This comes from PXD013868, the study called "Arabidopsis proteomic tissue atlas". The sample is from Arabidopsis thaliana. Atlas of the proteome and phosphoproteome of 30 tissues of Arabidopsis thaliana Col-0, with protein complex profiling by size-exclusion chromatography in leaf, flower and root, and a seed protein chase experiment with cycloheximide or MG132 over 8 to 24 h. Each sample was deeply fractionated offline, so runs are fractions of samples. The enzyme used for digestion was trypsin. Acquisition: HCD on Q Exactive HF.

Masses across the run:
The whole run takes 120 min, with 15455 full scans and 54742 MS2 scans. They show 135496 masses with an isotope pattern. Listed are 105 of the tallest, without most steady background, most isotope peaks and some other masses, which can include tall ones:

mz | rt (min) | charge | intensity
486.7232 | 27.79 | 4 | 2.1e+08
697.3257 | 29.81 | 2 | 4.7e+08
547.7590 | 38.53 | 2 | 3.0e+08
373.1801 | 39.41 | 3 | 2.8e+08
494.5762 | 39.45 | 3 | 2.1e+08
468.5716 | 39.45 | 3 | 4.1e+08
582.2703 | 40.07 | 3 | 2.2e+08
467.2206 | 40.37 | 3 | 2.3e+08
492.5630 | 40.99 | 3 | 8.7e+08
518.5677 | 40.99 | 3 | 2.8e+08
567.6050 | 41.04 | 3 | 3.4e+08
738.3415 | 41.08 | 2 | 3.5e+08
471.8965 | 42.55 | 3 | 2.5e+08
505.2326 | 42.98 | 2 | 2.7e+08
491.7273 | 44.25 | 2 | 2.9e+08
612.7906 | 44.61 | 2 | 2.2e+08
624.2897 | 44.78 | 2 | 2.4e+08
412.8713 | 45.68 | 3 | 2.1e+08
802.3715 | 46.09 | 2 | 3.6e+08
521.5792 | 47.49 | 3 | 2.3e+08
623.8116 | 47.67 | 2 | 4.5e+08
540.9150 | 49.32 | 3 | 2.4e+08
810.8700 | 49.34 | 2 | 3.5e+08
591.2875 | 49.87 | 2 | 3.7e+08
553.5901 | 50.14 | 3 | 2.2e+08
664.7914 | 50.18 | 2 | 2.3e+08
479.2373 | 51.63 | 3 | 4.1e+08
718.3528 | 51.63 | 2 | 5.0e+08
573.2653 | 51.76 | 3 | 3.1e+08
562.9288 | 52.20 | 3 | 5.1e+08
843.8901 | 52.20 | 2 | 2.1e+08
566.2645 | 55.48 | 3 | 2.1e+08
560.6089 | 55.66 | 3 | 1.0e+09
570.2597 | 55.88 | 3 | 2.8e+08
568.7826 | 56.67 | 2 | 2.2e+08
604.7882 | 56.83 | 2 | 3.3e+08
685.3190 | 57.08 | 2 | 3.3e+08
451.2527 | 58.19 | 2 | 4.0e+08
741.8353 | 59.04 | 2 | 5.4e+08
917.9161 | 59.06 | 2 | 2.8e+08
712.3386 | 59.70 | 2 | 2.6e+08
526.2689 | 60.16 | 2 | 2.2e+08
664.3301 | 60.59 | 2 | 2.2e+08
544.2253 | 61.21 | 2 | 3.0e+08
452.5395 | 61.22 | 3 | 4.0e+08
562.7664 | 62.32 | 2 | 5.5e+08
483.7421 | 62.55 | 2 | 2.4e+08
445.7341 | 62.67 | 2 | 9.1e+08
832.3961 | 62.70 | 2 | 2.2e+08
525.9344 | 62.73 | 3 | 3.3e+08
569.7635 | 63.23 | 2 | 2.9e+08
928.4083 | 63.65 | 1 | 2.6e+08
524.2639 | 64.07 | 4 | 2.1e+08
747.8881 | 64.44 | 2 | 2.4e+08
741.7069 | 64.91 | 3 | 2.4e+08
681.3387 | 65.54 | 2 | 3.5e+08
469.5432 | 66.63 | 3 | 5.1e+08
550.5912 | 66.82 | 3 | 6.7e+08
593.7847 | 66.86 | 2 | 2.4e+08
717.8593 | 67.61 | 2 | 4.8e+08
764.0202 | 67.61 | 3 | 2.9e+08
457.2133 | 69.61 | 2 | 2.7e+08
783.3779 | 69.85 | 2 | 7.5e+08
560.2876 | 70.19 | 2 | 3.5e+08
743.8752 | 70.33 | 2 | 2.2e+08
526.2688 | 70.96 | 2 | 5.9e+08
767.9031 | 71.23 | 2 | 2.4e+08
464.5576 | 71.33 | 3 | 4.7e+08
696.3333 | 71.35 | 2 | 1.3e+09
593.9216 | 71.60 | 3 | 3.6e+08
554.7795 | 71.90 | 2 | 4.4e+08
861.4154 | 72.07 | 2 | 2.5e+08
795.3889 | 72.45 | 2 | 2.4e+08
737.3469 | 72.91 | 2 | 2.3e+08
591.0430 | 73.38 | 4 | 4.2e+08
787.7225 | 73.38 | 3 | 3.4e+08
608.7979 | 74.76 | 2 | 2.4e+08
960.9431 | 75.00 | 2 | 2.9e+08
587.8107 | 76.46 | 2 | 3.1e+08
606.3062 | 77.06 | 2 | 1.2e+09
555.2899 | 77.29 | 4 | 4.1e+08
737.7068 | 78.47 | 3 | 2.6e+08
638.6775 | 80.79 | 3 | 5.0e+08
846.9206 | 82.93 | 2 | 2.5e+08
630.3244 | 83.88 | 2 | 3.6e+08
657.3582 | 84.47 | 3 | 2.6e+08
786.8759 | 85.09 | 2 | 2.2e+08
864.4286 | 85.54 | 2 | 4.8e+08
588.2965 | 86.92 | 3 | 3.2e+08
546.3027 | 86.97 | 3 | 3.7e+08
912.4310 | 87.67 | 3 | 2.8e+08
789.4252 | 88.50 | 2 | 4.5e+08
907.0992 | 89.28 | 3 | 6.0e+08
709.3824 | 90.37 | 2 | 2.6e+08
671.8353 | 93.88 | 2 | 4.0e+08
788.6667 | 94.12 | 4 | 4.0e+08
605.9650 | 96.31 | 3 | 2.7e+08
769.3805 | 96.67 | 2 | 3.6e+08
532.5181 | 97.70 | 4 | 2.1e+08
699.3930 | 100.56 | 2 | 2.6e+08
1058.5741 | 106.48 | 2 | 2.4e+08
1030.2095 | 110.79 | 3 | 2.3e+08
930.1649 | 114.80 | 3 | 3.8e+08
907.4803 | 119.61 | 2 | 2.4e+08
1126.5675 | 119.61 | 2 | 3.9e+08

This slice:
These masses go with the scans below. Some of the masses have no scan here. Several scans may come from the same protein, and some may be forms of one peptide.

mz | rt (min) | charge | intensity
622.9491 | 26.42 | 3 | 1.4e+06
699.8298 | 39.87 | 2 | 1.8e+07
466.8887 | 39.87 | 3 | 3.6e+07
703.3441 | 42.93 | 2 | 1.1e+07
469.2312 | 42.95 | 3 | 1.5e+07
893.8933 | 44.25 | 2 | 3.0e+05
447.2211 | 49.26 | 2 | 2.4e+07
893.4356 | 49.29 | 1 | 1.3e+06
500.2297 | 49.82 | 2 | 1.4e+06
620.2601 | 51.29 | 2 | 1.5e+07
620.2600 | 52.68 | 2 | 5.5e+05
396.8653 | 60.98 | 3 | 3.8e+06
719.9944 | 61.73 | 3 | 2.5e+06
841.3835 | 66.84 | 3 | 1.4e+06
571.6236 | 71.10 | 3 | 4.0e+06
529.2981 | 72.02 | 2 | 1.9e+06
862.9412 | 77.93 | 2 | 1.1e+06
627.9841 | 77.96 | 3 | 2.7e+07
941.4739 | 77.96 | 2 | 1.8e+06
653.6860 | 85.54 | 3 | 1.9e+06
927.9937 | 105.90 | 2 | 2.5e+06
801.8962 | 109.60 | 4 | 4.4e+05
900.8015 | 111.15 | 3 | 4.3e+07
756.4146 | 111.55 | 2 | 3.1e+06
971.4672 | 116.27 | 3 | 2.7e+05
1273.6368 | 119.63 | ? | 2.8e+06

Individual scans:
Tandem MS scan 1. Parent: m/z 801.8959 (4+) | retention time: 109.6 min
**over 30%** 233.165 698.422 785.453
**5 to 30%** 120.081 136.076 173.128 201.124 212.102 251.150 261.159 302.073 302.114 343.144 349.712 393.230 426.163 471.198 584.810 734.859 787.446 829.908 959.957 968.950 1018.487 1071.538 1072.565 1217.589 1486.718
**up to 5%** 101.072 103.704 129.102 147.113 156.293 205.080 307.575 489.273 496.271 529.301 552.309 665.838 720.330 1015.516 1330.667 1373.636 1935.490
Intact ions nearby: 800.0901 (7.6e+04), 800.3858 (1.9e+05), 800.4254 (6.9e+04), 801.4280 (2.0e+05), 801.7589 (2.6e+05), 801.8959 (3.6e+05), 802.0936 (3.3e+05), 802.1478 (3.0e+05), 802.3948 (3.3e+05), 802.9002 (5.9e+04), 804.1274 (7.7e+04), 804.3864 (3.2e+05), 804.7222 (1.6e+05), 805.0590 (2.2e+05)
Matched peaks:
mz,ion
147.11,y(1)
698.42,y(7)
349.71,y(7)^2
584.81,y(11)^2
251.15,b(2)
968.95,b(17)^2
1018.49,b(18)^2
129.10,y(1)-H2O
1330.67,y(25)-H2O^2
959.96,b(17)-H2O^2
343.14,int PNM
101.07,imm Q
Proposed sequence: LHC[Carbamidomethyl]DMSDAVNILTHISEVPNMQPGIGNLK selected as M+1
Confidence: tentative, 60%
Other candidates: other, tentative, 40%
Protein: Lysine-specific demethylase JMJ25 (JMJ25, Q9SSE9), if the peptide is right

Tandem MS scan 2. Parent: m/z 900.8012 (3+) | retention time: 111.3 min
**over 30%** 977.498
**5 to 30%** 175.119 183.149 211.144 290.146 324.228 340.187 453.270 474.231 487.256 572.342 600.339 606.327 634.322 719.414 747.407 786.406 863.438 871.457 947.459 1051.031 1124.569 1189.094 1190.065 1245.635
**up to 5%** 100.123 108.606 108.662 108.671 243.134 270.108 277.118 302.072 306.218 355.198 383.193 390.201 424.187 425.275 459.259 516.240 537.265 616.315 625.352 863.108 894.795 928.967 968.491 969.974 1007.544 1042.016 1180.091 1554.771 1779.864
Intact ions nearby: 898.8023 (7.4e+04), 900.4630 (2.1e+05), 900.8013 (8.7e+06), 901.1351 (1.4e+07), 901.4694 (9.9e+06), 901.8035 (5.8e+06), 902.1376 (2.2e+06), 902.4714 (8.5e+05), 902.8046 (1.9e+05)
Matched peaks:
mz,ion
175.12,y(1)
290.15,y(2)
516.24,y(4)
947.46,y(8)
474.23,y(8)^2
786.41,y(14)^2
871.46,y(16)^2
928.97,y(17)^2
977.50,y(18)^2
1051.03,y(19)^2
1124.57,y(20)^2
1189.09,y(21)^2
1245.64,y(22)^2
863.11,y(23)^3
211.14,b(2)
324.23,b(3)
453.27,b(4)
600.34,b(5)
747.41,b(6)
1554.77,y(14)-NH3
968.49,y(18)-H2O^2
1180.09,y(21)-H2O^2
306.22,b(3)-H2O
183.15,a(2)
425.28,a(4)
572.34,a(5)
719.41,a(6)
894.80,p-H2O^3
243.13,int IE
270.11,int PDG
277.12,int EF
340.19,int PIE
383.19,int PDGI
390.20,int IEF
424.19,int EFF
487.26,int PIEF
625.35,int PVTIVD
634.32,int PIEFF
863.44,y(23)^3 13C
Proposed sequence: LPIEFFPDGIPVTIVDTSSRPEDR
Confidence: firm, 99%
Protein: Mitochondrial Rho GTPase 1 (MIRO1, Q8RXF8)

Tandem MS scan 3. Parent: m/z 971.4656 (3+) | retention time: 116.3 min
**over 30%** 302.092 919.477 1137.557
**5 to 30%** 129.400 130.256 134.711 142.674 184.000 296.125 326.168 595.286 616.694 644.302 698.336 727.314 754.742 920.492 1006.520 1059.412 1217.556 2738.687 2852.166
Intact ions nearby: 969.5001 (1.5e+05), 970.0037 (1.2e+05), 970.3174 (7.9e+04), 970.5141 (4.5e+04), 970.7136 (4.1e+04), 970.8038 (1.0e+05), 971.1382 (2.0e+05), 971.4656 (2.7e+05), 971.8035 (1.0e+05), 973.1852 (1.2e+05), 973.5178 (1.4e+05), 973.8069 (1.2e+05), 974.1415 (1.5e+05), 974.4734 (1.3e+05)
Matched peaks:
mz,ion
919.48,y(7)
1006.52,y(8)
1137.56,y(9)
1217.56,b(10)
Proposed sequence: LDFRDDNNQVSLEQVMSPIMQQFR selected as M+2
Confidence: tentative, 50%
Other candidates: LDFRDDNNQVSLEQ[Deamidated]VMSPIMQQFR selected as M+1, speculative, 5%; other, tentative, 45%
The extra dalton could be deamidation or an isotope peak.
Protein: Mitochondrial Rho GTPase 1 (MIRO1, Q8RXF8), if the peptide is right

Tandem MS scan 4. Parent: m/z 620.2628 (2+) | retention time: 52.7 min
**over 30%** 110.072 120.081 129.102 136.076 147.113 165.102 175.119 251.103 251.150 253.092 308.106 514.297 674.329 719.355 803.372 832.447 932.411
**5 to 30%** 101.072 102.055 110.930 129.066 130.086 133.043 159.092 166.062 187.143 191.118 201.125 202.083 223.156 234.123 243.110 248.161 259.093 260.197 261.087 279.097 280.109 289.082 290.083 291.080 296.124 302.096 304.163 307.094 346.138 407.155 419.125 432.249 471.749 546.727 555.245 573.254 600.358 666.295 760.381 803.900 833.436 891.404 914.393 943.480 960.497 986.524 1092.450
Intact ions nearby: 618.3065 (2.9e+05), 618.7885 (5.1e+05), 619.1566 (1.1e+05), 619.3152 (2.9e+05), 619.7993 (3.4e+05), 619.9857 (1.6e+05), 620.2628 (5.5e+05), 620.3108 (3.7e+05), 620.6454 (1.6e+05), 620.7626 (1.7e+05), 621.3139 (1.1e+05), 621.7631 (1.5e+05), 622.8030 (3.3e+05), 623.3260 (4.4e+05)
Matched peaks:
mz,ion
175.12,y(1)
304.16,y(2)
514.30,y(4)
674.33,y(5)
803.37,y(6)
932.41,y(7)
1092.45,y(8)
546.73,y(8)^2
308.11,b(2)
280.11,a(2)
419.13,int C[Carbamidomethyl]EE
102.06,imm E
120.08,imm F
133.04,imm C(cam)
Proposed sequence: FC[Carbamidomethyl]EEC[Carbamidomethyl]PLER
Confidence: firm, 99%
Protein: Probable inactive histone-lysine N-methyltransferase SUVR1 (SUVR1, Q946J2)
Probable co-eluting peptide: DYQLSNEEIK/2 at m/z 619.80, with y(1) 147.11, y(2) 260.20, b(2) 279.10, b(3) 407.16, y(6) 719.36, y(7) 832.45, y(8) 960.50

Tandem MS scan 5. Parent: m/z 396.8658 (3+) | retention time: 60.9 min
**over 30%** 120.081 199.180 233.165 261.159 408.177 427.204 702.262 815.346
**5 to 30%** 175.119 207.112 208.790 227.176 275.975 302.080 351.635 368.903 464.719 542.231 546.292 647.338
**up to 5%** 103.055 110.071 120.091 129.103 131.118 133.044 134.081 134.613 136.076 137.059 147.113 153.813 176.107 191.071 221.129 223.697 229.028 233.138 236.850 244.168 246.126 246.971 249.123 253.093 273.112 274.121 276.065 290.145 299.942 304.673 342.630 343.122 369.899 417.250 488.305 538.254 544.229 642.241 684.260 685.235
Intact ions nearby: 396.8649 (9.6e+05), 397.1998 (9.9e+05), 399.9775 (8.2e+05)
Matched peaks:
mz,ion
175.12,y(1)
290.15,y(2)
427.20,y(3)
542.23,y(4)
702.26,y(5)
351.64,y(5)^2
815.35,y(6)
408.18,y(6)^2
464.72,y(7)^2
538.25,y(8)^2
261.16,b(2)
685.24,y(5)-NH3
342.63,y(5)-H2O^2
343.12,y(5)-NH3^2
233.17,a(2)
199.18,int IL-CO
227.18,int IL
246.13,int LC[Carbamidomethyl]-CO
253.09,int DH
274.12,int LC[Carbamidomethyl]
276.07,int C[Carbamidomethyl]D
110.07,imm H
120.08,imm F
133.04,imm C(cam)
Proposed sequence: IFILC[Carbamidomethyl]DHDR
Confidence: firm, 99%
Protein: Mitochondrial Rho GTPase 1 (MIRO1, Q8RXF8)

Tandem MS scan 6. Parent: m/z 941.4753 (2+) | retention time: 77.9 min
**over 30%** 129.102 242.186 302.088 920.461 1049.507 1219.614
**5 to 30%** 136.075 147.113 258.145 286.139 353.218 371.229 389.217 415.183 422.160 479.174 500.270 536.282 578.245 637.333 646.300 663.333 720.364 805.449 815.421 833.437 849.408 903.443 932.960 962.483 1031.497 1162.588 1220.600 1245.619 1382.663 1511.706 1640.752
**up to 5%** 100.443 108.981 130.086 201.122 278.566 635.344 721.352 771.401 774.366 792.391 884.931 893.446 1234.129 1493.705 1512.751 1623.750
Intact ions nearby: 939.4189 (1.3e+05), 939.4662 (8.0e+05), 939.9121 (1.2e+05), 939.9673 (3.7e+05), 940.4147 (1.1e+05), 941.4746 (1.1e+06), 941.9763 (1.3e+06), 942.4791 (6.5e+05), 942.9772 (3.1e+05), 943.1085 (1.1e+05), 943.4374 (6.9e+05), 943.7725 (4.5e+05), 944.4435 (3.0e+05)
Matched peaks:
mz,ion
147.11,y(1)
389.22,y(3)
536.28,y(4)
637.33,y(5)
920.46,y(7)
1049.51,y(8)
1162.59,y(9)
1219.61,y(10)
1382.66,y(11)
1511.71,y(12)
1640.75,y(13)
884.93,y(14)^2
242.19,b(2)
371.23,b(3)
500.27,b(4)
663.33,b(5)
720.36,b(6)
833.44,b(7)
962.48,b(8)
1245.62,b(10)
129.10,y(1)-H2O
130.09,y(1)-NH3
258.15,y(2)-NH3
903.44,y(7)-NH3
1031.50,y(8)-H2O
1623.75,y(13)-NH3
353.22,b(3)-H2O
646.30,b(5)-NH3
815.42,b(7)-H2O
635.34,a(5)
805.45,a(7)
932.96,p-NH3^2
479.17,int EEYG
136.08,imm Y
Proposed sequence: LKEEYGIEPWTFNQK
Confidence: firm, 99%
Protein: Lysine-specific demethylase JMJ25 (JMJ25, Q9SSE9)

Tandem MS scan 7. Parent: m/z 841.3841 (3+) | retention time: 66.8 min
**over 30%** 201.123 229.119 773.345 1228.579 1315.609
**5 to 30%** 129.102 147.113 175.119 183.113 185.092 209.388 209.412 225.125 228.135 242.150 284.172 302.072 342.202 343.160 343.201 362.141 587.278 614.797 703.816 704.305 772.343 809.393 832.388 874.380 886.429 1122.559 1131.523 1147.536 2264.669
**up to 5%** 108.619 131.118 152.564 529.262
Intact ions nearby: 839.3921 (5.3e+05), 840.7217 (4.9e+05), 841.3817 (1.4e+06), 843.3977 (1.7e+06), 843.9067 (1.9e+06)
Matched peaks:
mz,ion
147.11,y(1)
284.17,y(2)
587.28,y(5)
773.35,y(7)
886.43,y(8)
1131.52,y(11)
1228.58,y(12)
614.80,y(12)^2
1315.61,y(13)
229.12,b(2)
342.20,b(3)
129.10,y(1)-H2O
201.12,a(2)
185.09,int SP
228.14,int LN
242.15,int AIG
343.16,int LND
362.14,int M[Oxidation]DV
Proposed sequence: DILNDTTAM[Oxidation]DVSPSSAIGESSEHK selected as M+2
Confidence: fair, 70%
Other candidates: DILN[Deamidated]DTTAM[Oxidation]DVSPSSAIGESSEHK selected as M+1, speculative, 20%
The extra dalton could be deamidation or an isotope peak.
Protein: Probable inactive histone-lysine N-methyltransferase SUVR1 (SUVR1, Q946J2)

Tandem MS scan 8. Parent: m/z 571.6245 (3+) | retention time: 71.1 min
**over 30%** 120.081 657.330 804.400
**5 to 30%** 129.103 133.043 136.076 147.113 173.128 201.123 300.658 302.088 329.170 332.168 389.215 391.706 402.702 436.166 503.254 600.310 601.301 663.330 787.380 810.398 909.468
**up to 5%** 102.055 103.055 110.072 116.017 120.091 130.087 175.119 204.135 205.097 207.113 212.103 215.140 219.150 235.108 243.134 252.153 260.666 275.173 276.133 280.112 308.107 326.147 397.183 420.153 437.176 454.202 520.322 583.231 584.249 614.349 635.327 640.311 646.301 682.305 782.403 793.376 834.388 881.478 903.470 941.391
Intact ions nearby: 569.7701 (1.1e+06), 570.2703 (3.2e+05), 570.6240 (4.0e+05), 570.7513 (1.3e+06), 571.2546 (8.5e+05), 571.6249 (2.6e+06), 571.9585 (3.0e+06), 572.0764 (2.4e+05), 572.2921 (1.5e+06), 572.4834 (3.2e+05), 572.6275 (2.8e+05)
Matched peaks:
mz,ion
147.11,y(1)
204.14,y(2)
275.17,y(3)
389.22,y(4)
503.25,y(5)
600.31,y(6)
300.66,y(6)^2
657.33,y(7)
329.17,y(7)^2
804.40,y(8)
402.70,y(8)^2
903.47,y(9)
252.15,b(4)^2
663.33,b(5)
332.17,b(5)^2
810.40,b(6)
909.47,b(7)
129.10,y(1)-H2O
130.09,y(1)-NH3
640.31,y(7)-NH3
787.38,y(8)-NH3
646.30,b(5)-NH3
793.38,b(6)-NH3
782.40,a(6)
205.10,int FG
212.10,int PN
276.13,int FQ
280.11,int C[Carbamidomethyl]F-CO
308.11,int C[Carbamidomethyl]F
326.15,int PNN
397.18,int PNNA
436.17,int FQC[Carbamidomethyl]
454.20,int PNNAG
583.23,int FQC[Carbamidomethyl]F
120.08,imm F
133.04,imm C(cam)
Proposed sequence: KVFQC[Carbamidomethyl]FVFGPNNAGK
Confidence: firm, 99%
Protein: Mitochondrial Rho GTPase 1 (MIRO1, Q8RXF8)

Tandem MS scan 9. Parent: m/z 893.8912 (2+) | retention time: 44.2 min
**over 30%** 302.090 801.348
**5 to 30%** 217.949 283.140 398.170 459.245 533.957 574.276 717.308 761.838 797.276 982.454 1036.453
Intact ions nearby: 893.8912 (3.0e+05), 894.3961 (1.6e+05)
Matched peaks:
mz,ion
459.25,y(3)
574.28,y(4)
1036.45,y(8)
717.31,y(12)^2
801.35,y(14)^2
283.14,b(3)
398.17,int PNAD
Proposed sequence: NAPAPNADPYSDN[Deamidated]HFR
Confidence: good, 90%
Protein: Phragmoplastin DRP1C (DRP1C, Q8LF21)

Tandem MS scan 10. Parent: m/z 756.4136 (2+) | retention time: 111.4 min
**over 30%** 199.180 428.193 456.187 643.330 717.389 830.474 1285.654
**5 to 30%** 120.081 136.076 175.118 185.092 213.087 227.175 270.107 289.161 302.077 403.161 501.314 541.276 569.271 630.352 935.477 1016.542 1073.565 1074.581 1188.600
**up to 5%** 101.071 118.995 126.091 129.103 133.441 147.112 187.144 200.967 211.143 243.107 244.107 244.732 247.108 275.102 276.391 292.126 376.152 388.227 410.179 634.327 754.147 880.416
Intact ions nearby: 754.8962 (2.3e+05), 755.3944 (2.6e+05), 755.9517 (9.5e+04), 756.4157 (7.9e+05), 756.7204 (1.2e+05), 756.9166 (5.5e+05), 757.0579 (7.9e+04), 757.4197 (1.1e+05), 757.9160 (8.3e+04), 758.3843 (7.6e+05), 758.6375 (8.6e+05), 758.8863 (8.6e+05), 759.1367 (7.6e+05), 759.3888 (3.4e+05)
Matched peaks:
mz,ion
175.12,y(1)
289.16,y(2)
388.23,y(3)
501.31,y(4)
630.35,y(5)
717.39,y(6)
830.47,y(7)
1016.54,y(8)
1073.57,y(9)
1188.60,y(10)
1285.65,y(11)
643.33,y(11)^2
227.18,b(2)
634.33,y(11)-H2O^2
199.18,a(2)
185.09,int PD-CO
211.14,int LP
213.09,int PD
244.11,int GW
270.11,int PDG
456.19,int PDGW
569.27,int PDGWI
Proposed sequence: LLPDGWISELVNR
Confidence: firm, 99%
Protein: Lysine-specific demethylase JMJ25 (JMJ25, Q9SSE9)

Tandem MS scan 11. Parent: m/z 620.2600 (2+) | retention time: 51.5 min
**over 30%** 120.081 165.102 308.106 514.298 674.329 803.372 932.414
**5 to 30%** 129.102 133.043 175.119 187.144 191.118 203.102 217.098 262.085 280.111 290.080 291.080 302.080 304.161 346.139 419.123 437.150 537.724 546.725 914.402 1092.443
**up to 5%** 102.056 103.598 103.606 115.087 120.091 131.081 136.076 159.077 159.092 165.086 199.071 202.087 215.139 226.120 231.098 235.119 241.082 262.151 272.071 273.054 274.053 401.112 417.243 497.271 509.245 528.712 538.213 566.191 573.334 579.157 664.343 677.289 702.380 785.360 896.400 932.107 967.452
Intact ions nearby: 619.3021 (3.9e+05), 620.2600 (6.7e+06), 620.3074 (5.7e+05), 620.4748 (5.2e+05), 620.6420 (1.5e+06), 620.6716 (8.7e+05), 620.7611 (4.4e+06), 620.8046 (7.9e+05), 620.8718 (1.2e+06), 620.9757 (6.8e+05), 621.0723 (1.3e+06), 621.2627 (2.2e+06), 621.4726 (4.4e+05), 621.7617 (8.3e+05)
Same precursor as scan 4. The peaks in common include scan 4's y(1), y(2), y(4), y(5), y(6), y(7), y(8) and y(8)^2.
Matched peaks:
mz,ion
175.12,y(1)
304.16,y(2)
417.24,y(3)
514.30,y(4)
674.33,y(5)
803.37,y(6)
932.41,y(7)
1092.44,y(8)
546.73,y(8)^2
308.11,b(2)
437.15,b(3)
566.19,b(4)
497.27,y(4)-NH3
785.36,y(6)-H2O
914.40,y(7)-H2O
537.72,y(8)-H2O^2
538.21,y(8)-NH3^2
280.11,a(2)
262.09,int C[Carbamidomethyl]E-CO
272.07,int C[Carbamidomethyl]E-H2O
290.08,int C[Carbamidomethyl]E
401.11,int C[Carbamidomethyl]EE-H2O
419.12,int C[Carbamidomethyl]EE
579.16,int C[Carbamidomethyl]EEC[Carbamidomethyl]
102.06,imm E
120.08,imm F
133.04,imm C(cam)
Proposed sequence: FC[Carbamidomethyl]EEC[Carbamidomethyl]PLER
Confidence: firm, 99%
Protein: Probable inactive histone-lysine N-methyltransferase SUVR1 (SUVR1, Q946J2)

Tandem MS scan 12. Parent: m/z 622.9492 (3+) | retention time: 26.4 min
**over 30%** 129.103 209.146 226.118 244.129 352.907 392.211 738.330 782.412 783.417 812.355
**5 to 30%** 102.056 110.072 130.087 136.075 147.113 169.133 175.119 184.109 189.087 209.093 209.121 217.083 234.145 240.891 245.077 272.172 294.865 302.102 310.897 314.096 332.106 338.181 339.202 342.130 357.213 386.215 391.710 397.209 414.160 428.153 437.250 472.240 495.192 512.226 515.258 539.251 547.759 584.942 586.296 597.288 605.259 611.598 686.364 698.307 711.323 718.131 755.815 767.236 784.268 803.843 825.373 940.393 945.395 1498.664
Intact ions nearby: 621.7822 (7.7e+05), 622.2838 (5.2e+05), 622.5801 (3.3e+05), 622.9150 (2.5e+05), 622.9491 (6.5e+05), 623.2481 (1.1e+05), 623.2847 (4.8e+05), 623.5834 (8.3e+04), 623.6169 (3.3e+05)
Matched peaks:
mz,ion
147.11,y(1)
234.15,y(2)
397.21,y(3)
738.33,y(6)
547.76,y(9)^2
698.31,y(12)^2
755.82,y(13)^2
812.36,y(14)^2
244.13,b(2)
357.21,b(3)
472.24,b(4)
129.10,y(1)-H2O
130.09,y(1)-NH3
539.25,y(9)-NH3^2
803.84,y(14)-NH3^2
226.12,b(2)-H2O
339.20,b(3)-H2O
342.13,int PED
102.06,imm E
136.08,imm Y
Proposed sequence: DKLDEGDNNKPEDYSK
Confidence: firm, 99%
Protein: Calcium-dependent protein kinase 5 (CPK5, Q38871)
Probable co-eluting peptide: ESDEPVAENPR/2 at m/z 621.78, with y(1) 175.12, b(2) 217.08, y(2) 272.17, b(3) 332.11, y(3) 386.22, y(4) 515.26, y(5) 586.30, y(7) 782.41

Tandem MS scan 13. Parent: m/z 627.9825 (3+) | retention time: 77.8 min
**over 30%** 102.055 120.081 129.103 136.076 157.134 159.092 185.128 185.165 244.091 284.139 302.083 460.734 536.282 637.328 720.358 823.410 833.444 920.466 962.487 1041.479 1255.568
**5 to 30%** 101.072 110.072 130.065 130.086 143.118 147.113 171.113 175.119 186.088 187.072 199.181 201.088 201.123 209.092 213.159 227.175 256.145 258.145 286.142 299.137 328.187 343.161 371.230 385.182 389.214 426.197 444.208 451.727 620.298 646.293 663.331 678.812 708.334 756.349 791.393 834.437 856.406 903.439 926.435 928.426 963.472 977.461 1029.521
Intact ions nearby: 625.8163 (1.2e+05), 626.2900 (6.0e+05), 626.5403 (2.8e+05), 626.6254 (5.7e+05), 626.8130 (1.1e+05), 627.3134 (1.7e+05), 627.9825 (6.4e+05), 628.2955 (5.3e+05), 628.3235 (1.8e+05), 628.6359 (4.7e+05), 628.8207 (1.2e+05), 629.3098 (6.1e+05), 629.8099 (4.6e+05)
The same neutral mass as scan 6, in a different charge state and at about the same time. The peaks in common include scan 6's b(6), b(7), b(8), y(1), y(3), y(4), y(5) and y(7).
Matched peaks:
mz,ion
147.11,y(1)
389.21,y(3)
536.28,y(4)
637.33,y(5)
823.41,y(6)
920.47,y(7)
460.73,y(7)^2
756.35,y(12)^2
371.23,b(3)
663.33,b(5)
720.36,b(6)
833.44,b(7)
962.49,b(8)
129.10,y(1)-H2O
130.09,y(1)-NH3
258.15,y(2)-NH3
620.30,y(5)-NH3
903.44,y(7)-NH3
451.73,y(7)-H2O^2
143.12,int GI-CO
171.11,int GI
256.15,int PW-CO
284.14,int PW
646.29,int PWTFN
101.07,imm Q
102.06,imm E
120.08,imm F
136.08,imm Y
159.09,imm W
Proposed sequence: LKEEYGIEPWTFNQK
Confidence: firm, 99%
Protein: Lysine-specific demethylase JMJ25 (JMJ25, Q9SSE9)

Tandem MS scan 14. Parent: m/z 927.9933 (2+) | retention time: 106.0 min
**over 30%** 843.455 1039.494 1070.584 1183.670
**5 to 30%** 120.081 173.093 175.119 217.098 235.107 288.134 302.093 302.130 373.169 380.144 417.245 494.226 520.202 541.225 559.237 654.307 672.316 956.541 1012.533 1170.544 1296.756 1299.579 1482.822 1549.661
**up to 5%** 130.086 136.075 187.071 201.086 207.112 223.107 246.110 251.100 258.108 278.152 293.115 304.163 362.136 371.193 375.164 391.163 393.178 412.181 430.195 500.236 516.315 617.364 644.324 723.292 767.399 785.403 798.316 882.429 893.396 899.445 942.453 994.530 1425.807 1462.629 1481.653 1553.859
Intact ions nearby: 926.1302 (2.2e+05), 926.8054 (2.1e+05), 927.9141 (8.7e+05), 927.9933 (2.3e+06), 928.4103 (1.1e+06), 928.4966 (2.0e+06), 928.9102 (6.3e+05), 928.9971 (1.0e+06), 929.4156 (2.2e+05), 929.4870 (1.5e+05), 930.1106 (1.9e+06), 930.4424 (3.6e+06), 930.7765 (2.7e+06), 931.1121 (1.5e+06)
Matched peaks:
mz,ion
175.12,y(1)
304.16,y(2)
417.25,y(3)
516.32,y(4)
617.36,y(5)
843.46,y(7)
956.54,y(8)
1070.58,y(9)
1183.67,y(10)
1296.76,y(11)
1425.81,y(12)
1482.82,y(13)
1553.86,y(14)
173.09,b(2)
373.17,b(4)
430.20,b(5)
559.24,b(6)
672.32,b(7)
785.40,b(8)
899.45,b(9)
1012.53,b(10)
412.18,b(5)-H2O
541.23,b(6)-H2O
654.31,b(7)-H2O
767.40,b(8)-H2O
882.43,b(9)-NH3
994.53,b(10)-H2O
644.32,a(7)
187.07,int GE
201.09,int AE
258.11,int EAG
371.19,int AGEL
Proposed sequence: TAEAGELLNLPETVLER
Confidence: firm, 99%
Protein: Lysine-specific demethylase JMJ25 (JMJ25, Q9SSE9)
Probable co-eluting peptide: FSASYEMPGFLMSEMK/2 at m/z 927.91, with b(2) 235.11, y(2) 278.15, b(4) 393.18, y(4) 494.23, y(9) 1039.49, y(10) 1170.54, y(11) 1299.58

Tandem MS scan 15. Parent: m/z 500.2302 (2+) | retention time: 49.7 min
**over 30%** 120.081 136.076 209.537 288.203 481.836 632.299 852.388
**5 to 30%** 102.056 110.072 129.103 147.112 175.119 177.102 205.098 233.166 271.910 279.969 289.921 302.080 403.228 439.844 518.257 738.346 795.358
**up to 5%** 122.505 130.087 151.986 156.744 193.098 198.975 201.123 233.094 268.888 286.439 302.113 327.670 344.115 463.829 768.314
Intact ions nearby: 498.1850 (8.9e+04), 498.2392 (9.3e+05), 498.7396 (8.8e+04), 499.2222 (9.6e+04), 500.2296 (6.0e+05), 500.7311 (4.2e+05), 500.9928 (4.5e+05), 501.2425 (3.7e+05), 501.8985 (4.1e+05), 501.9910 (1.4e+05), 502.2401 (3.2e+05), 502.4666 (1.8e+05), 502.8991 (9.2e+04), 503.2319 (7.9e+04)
Matched peaks:
mz,ion
175.12,y(1)
288.20,y(2)
403.23,y(3)
518.26,y(4)
632.30,y(5)
795.36,y(6)
852.39,y(7)
205.10,b(2)
177.10,a(2)
120.08,imm F
136.08,imm Y
Proposed sequence: FGYNN[Deamidated]DIR
Confidence: good, 95%
Protein: Mitochondrial Rho GTPase 1 (MIRO1, Q8RXF8)

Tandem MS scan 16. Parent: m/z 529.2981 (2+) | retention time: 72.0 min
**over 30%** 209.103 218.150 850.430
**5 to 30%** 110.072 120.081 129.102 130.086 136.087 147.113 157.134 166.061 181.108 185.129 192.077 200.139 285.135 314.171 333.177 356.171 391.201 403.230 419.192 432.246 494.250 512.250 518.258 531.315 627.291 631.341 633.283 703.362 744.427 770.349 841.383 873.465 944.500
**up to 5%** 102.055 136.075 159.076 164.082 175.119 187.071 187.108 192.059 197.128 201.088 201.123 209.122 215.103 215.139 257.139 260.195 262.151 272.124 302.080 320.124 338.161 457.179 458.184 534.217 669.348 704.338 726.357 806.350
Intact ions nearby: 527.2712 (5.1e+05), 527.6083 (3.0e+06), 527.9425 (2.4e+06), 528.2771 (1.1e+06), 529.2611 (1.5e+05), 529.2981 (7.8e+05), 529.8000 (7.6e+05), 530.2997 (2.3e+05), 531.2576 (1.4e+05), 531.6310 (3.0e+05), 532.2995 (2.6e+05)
Matched peaks:
mz,ion
175.12,y(1)
403.23,y(3)
518.26,y(4)
631.34,y(5)
744.43,y(6)
873.47,y(7)
944.50,y(8)
185.13,b(2)
314.17,b(3)
157.13,a(2)
102.06,imm E
Proposed sequence: LAELLDVER
Confidence: good, 90%
Protein: Probable CCR4-associated factor 1 homolog 7 (CAF1-7, Q9SKZ2)

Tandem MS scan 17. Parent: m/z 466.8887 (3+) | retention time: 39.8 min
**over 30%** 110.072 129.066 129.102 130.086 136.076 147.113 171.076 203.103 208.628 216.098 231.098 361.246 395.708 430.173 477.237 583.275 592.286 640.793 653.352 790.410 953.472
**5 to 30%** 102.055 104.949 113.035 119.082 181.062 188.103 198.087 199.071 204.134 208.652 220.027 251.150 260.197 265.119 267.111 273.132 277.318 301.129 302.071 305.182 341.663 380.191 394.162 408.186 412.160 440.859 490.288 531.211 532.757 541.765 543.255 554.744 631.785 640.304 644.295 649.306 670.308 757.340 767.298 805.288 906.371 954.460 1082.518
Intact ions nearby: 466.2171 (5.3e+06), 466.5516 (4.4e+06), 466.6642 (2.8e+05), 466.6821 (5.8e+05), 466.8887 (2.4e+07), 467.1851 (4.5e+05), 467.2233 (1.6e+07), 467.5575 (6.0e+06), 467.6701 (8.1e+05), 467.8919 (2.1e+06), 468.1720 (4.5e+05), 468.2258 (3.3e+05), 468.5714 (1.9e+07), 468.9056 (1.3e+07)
Matched peaks:
mz,ion
147.11,y(1)
260.20,y(2)
361.25,y(3)
490.29,y(4)
653.35,y(5)
790.41,y(6)
395.71,y(6)^2
953.47,y(7)
477.24,y(7)^2
1082.52,y(8)
541.77,y(8)^2
592.29,y(9)^2
649.31,y(10)^2
216.10,b(2)
129.10,y(1)-H2O
130.09,y(1)-NH3
532.76,y(8)-H2O^2
583.28,y(9)-H2O^2
640.30,y(10)-H2O^2
640.79,y(10)-NH3^2
198.09,b(2)-H2O
199.07,b(2)-NH3
188.10,a(2)
203.10,int TE-CO
231.10,int TE
301.13,int YH
394.16,int TEY
102.06,imm E
110.07,imm H
136.08,imm Y
Proposed sequence: TNTEYHYETLK
Confidence: firm, 99%
Protein: Probable CCR4-associated factor 1 homolog 7 (CAF1-7, Q9SKZ2)
Probable co-eluting peptide: YEHLPSSDYTGK/3 at m/z 466.22, with y(2) 204.13, y(3) 305.18, b(3) 430.17, b(4) 543.26, y(6) 670.31, y(7) 757.34

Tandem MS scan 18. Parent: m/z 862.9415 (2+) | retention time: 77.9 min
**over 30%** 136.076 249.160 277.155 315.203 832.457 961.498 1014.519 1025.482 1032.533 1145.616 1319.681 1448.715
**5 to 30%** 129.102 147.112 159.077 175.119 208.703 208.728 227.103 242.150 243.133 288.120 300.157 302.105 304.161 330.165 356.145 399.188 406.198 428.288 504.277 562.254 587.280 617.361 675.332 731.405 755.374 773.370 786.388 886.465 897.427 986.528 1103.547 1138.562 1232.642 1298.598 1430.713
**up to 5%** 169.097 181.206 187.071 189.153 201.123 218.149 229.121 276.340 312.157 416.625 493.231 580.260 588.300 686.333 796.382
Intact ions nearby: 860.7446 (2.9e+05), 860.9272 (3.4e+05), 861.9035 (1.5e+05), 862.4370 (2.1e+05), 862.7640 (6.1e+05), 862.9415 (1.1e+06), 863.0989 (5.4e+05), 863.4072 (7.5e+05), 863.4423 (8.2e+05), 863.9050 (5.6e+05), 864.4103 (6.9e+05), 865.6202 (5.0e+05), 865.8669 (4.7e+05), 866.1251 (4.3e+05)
Matched peaks:
mz,ion
175.12,y(1)
304.16,y(2)
504.28,y(4)
617.36,y(5)
731.41,y(6)
832.46,y(7)
961.50,y(8)
1032.53,y(9)
1145.62,y(10)
1232.64,y(11)
1319.68,y(12)
1448.72,y(13)
277.16,b(2)
406.20,b(3)
493.23,b(4)
580.26,b(5)
1014.52,y(9)-H2O
1430.71,y(13)-H2O
562.25,b(5)-H2O
675.33,b(6)-H2O
249.16,a(2)
201.12,int SL
243.13,int LE
312.16,int LES-H2O
330.17,int LES
136.08,imm Y
Proposed sequence: YLESSLAETNLSLER
Confidence: firm, 99%
Protein: Uncharacterized protein F24D7.14 (TRM12, Q9CAD2)
Probable co-eluting peptide: GELQC[Carbamidomethyl]IGATTLDEYR/2 at m/z 863.40, with b(2) 187.07, b(3) 300.16, y(6) 796.38, y(7) 897.43, y(11) 1298.60

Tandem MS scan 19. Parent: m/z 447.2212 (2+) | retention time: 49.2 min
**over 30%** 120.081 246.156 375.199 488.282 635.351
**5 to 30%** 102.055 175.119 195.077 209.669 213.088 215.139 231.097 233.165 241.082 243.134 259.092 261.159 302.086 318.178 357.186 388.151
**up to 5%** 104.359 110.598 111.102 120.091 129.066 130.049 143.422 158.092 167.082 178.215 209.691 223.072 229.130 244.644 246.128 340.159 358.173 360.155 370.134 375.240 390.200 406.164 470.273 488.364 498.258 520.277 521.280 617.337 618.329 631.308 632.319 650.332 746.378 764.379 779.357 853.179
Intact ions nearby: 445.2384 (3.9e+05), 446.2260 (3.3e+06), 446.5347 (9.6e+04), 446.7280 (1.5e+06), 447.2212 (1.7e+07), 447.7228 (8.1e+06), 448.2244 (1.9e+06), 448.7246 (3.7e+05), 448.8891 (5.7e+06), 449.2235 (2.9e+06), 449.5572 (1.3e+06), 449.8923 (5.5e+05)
Matched peaks:
mz,ion
175.12,y(1)
246.16,y(2)
375.20,y(3)
488.28,y(4)
244.64,y(4)^2
635.35,y(5)
318.18,y(5)^2
259.09,b(2)
406.16,b(3)
158.09,y(1)-NH3
229.13,y(2)-NH3
357.19,y(3)-H2O
358.17,y(3)-NH3
470.27,y(4)-H2O
617.34,y(5)-H2O
618.33,y(5)-NH3
746.38,y(6)-H2O
241.08,b(2)-H2O
388.15,b(3)-H2O
102.06,a(1)
231.10,a(2)
215.14,int LE-CO
233.17,int FL-CO
243.13,int LE
261.16,int FL
390.20,int EFL
120.08,imm F
Proposed sequence: EEFLEAR
Confidence: firm, 99%
Protein: Probable inactive histone-lysine N-methyltransferase SUVR1 (SUVR1, Q946J2)

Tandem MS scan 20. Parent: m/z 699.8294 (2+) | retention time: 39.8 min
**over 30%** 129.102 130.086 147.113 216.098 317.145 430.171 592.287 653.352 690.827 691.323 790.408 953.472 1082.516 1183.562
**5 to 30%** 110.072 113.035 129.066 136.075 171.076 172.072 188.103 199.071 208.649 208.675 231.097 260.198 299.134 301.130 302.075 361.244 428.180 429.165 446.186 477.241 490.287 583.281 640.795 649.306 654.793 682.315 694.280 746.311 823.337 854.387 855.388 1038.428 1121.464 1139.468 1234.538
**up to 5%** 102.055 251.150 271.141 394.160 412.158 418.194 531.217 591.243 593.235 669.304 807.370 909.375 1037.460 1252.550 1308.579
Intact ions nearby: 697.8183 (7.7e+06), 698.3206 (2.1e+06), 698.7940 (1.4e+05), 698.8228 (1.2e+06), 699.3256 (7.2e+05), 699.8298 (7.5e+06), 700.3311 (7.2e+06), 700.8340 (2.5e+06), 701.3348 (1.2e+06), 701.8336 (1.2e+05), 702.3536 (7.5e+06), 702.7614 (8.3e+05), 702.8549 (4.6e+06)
The same neutral mass as scan 17, at another charge and at about the same time. Shared peaks include scan 17's y(4), y(5), y(6), y(7), y(7)^2, y(8), y(9)^2 and y(10)^2.
Matched peaks:
mz,ion
147.11,y(1)
260.20,y(2)
361.24,y(3)
490.29,y(4)
653.35,y(5)
790.41,y(6)
953.47,y(7)
477.24,y(7)^2
1082.52,y(8)
1183.56,y(9)
592.29,y(9)^2
649.31,y(10)^2
216.10,b(2)
317.15,b(3)
446.19,b(4)
746.31,b(6)
909.38,b(7)
1038.43,b(8)
1139.47,b(9)
1252.55,b(10)
129.10,y(1)-H2O
130.09,y(1)-NH3
583.28,y(9)-H2O^2
640.80,y(10)-NH3^2
199.07,b(2)-NH3
299.13,b(3)-H2O
428.18,b(4)-H2O
429.17,b(4)-NH3
591.24,b(5)-H2O
1121.46,b(9)-H2O
1234.54,b(10)-H2O
188.10,a(2)
418.19,a(4)
690.83,p-H2O^2
691.32,p-NH3^2
231.10,int TE
301.13,int YH
394.16,int TEY
430.17,int EYH
531.22,int TEYH
593.24,int EYHY
102.06,imm E
110.07,imm H
136.08,imm Y
Proposed sequence: TNTEYHYETLK
Confidence: firm, 99%
Protein: Probable CCR4-associated factor 1 homolog 7 (CAF1-7, Q9SKZ2)

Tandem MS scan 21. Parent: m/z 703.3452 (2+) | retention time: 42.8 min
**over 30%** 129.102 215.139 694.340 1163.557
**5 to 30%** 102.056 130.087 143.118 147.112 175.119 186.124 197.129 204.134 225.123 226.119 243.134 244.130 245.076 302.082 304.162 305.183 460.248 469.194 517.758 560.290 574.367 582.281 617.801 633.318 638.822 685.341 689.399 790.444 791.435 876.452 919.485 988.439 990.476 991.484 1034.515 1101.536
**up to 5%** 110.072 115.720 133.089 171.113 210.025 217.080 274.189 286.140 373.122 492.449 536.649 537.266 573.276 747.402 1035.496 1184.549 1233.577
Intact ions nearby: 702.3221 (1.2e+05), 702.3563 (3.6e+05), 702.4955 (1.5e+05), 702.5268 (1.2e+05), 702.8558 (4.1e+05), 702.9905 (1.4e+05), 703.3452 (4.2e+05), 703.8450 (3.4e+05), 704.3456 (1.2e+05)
Matched peaks:
mz,ion
147.11,y(1)
204.13,y(2)
305.18,y(3)
574.37,y(5)
689.40,y(6)
790.44,y(7)
919.49,y(8)
460.25,y(8)^2
1034.52,y(9)
517.76,y(9)^2
1163.56,y(10)
582.28,y(10)^2
638.82,y(11)^2
243.13,b(2)
129.10,y(1)-H2O
130.09,y(1)-NH3
186.12,y(2)-H2O
573.28,y(10)-H2O^2
225.12,b(2)-H2O
469.19,b(4)-H2O
1184.55,b(10)-H2O
102.06,a(1)
215.14,a(2)
694.34,p-H2O^2
217.08,int TD
245.08,int ED
Proposed sequence: EIEDETDRITGK
Confidence: firm, 99%
Protein: Phragmoplastin DRP1C (DRP1C, Q8LF21) (or a close relative)

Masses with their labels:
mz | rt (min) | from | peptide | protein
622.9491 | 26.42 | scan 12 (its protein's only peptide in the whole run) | DKLDEGDNNKPEDYSK | CPK5 (rests on one peptide)
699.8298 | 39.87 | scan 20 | TNTEYHYETLK | CAF1-7
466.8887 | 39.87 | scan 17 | TNTEYHYETLK | CAF1-7
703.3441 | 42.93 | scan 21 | EIEDETDRITGK | DRP1C (or a close relative)
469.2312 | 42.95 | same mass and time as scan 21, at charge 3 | EIEDETDRITGK | DRP1C (or a close relative)
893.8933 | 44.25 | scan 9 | NAPAPNADPYSDN[Deamidated]HFR | DRP1C
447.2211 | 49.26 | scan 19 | EEFLEAR | SUVR1
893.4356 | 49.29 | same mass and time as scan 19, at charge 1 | EEFLEAR | SUVR1
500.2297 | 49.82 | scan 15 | FGYNN[Deamidated]DIR | MIRO1
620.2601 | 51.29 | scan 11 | FC[Carbamidomethyl]EEC[Carbamidomethyl]PLER | SUVR1
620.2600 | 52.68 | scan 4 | FC[Carbamidomethyl]EEC[Carbamidomethyl]PLER | SUVR1
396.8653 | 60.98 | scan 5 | IFILC[Carbamidomethyl]DHDR | MIRO1
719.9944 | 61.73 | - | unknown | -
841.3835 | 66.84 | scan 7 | DILNDTTAM[Oxidation]DVSPSSAIGESSEHK selected as M+2 (uncertain) | SUVR1
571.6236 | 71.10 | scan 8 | KVFQC[Carbamidomethyl]FVFGPNNAGK | MIRO1
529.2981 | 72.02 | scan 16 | LAELLDVER | CAF1-7
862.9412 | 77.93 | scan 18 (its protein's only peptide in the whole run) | YLESSLAETNLSLER | TRM12 (rests on one peptide)
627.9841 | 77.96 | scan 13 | LKEEYGIEPWTFNQK | JMJ25
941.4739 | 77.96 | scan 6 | LKEEYGIEPWTFNQK | JMJ25
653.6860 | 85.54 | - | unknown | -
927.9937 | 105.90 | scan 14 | TAEAGELLNLPETVLER | JMJ25
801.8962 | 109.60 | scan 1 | LHC[Carbamidomethyl]DMSDAVNILTHISEVPNMQPGIGNLK selected as M+1 (uncertain) | JMJ25, if the peptide is right
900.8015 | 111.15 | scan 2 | LPIEFFPDGIPVTIVDTSSRPEDR | MIRO1
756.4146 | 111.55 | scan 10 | LLPDGWISELVNR | JMJ25
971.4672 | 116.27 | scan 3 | LDFRDDNNQVSLEQVMSPIMQQFR selected as M+2 (uncertain) | MIRO1, if the peptide is right
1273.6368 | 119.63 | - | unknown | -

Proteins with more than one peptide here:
- Scans 2, 5, 8 and 15: 4 peptides of Mitochondrial Rho GTPase 1 (MIRO1, Q8RXF8). These scans cover residues 55-78, 206-214, 288-295 and 428-442 of its 648 residues. Scan 3 may belong here too.
- Scans 4, 7, 11 and 19: 3 peptides of Probable inactive histone-lysine N-methyltransferase SUVR1 (SUVR1, Q946J2). These scans cover residues 257-280, 495-501 and 515-523 of its 734 residues.
- Scans 6, 10, 13 and 14: 3 peptides of Lysine-specific demethylase JMJ25 (JMJ25, Q9SSE9). These scans cover residues 439-451, 455-471 and 801-815 of its 1027 residues. Scan 1 may belong here too.
- Scans 9 and 21: 2 peptides of Phragmoplastin DRP1C (DRP1C, Q8LF21). These scans cover residues 107-118 and 509-524 of its 614 residues. 1 of the peptides could also come from a close relative.
- Scans 16, 17 and 20: 2 peptides of Probable CCR4-associated factor 1 homolog 7 (CAF1-7, Q9SKZ2). These scans cover residues 56-66 and 218-226 of its 275 residues.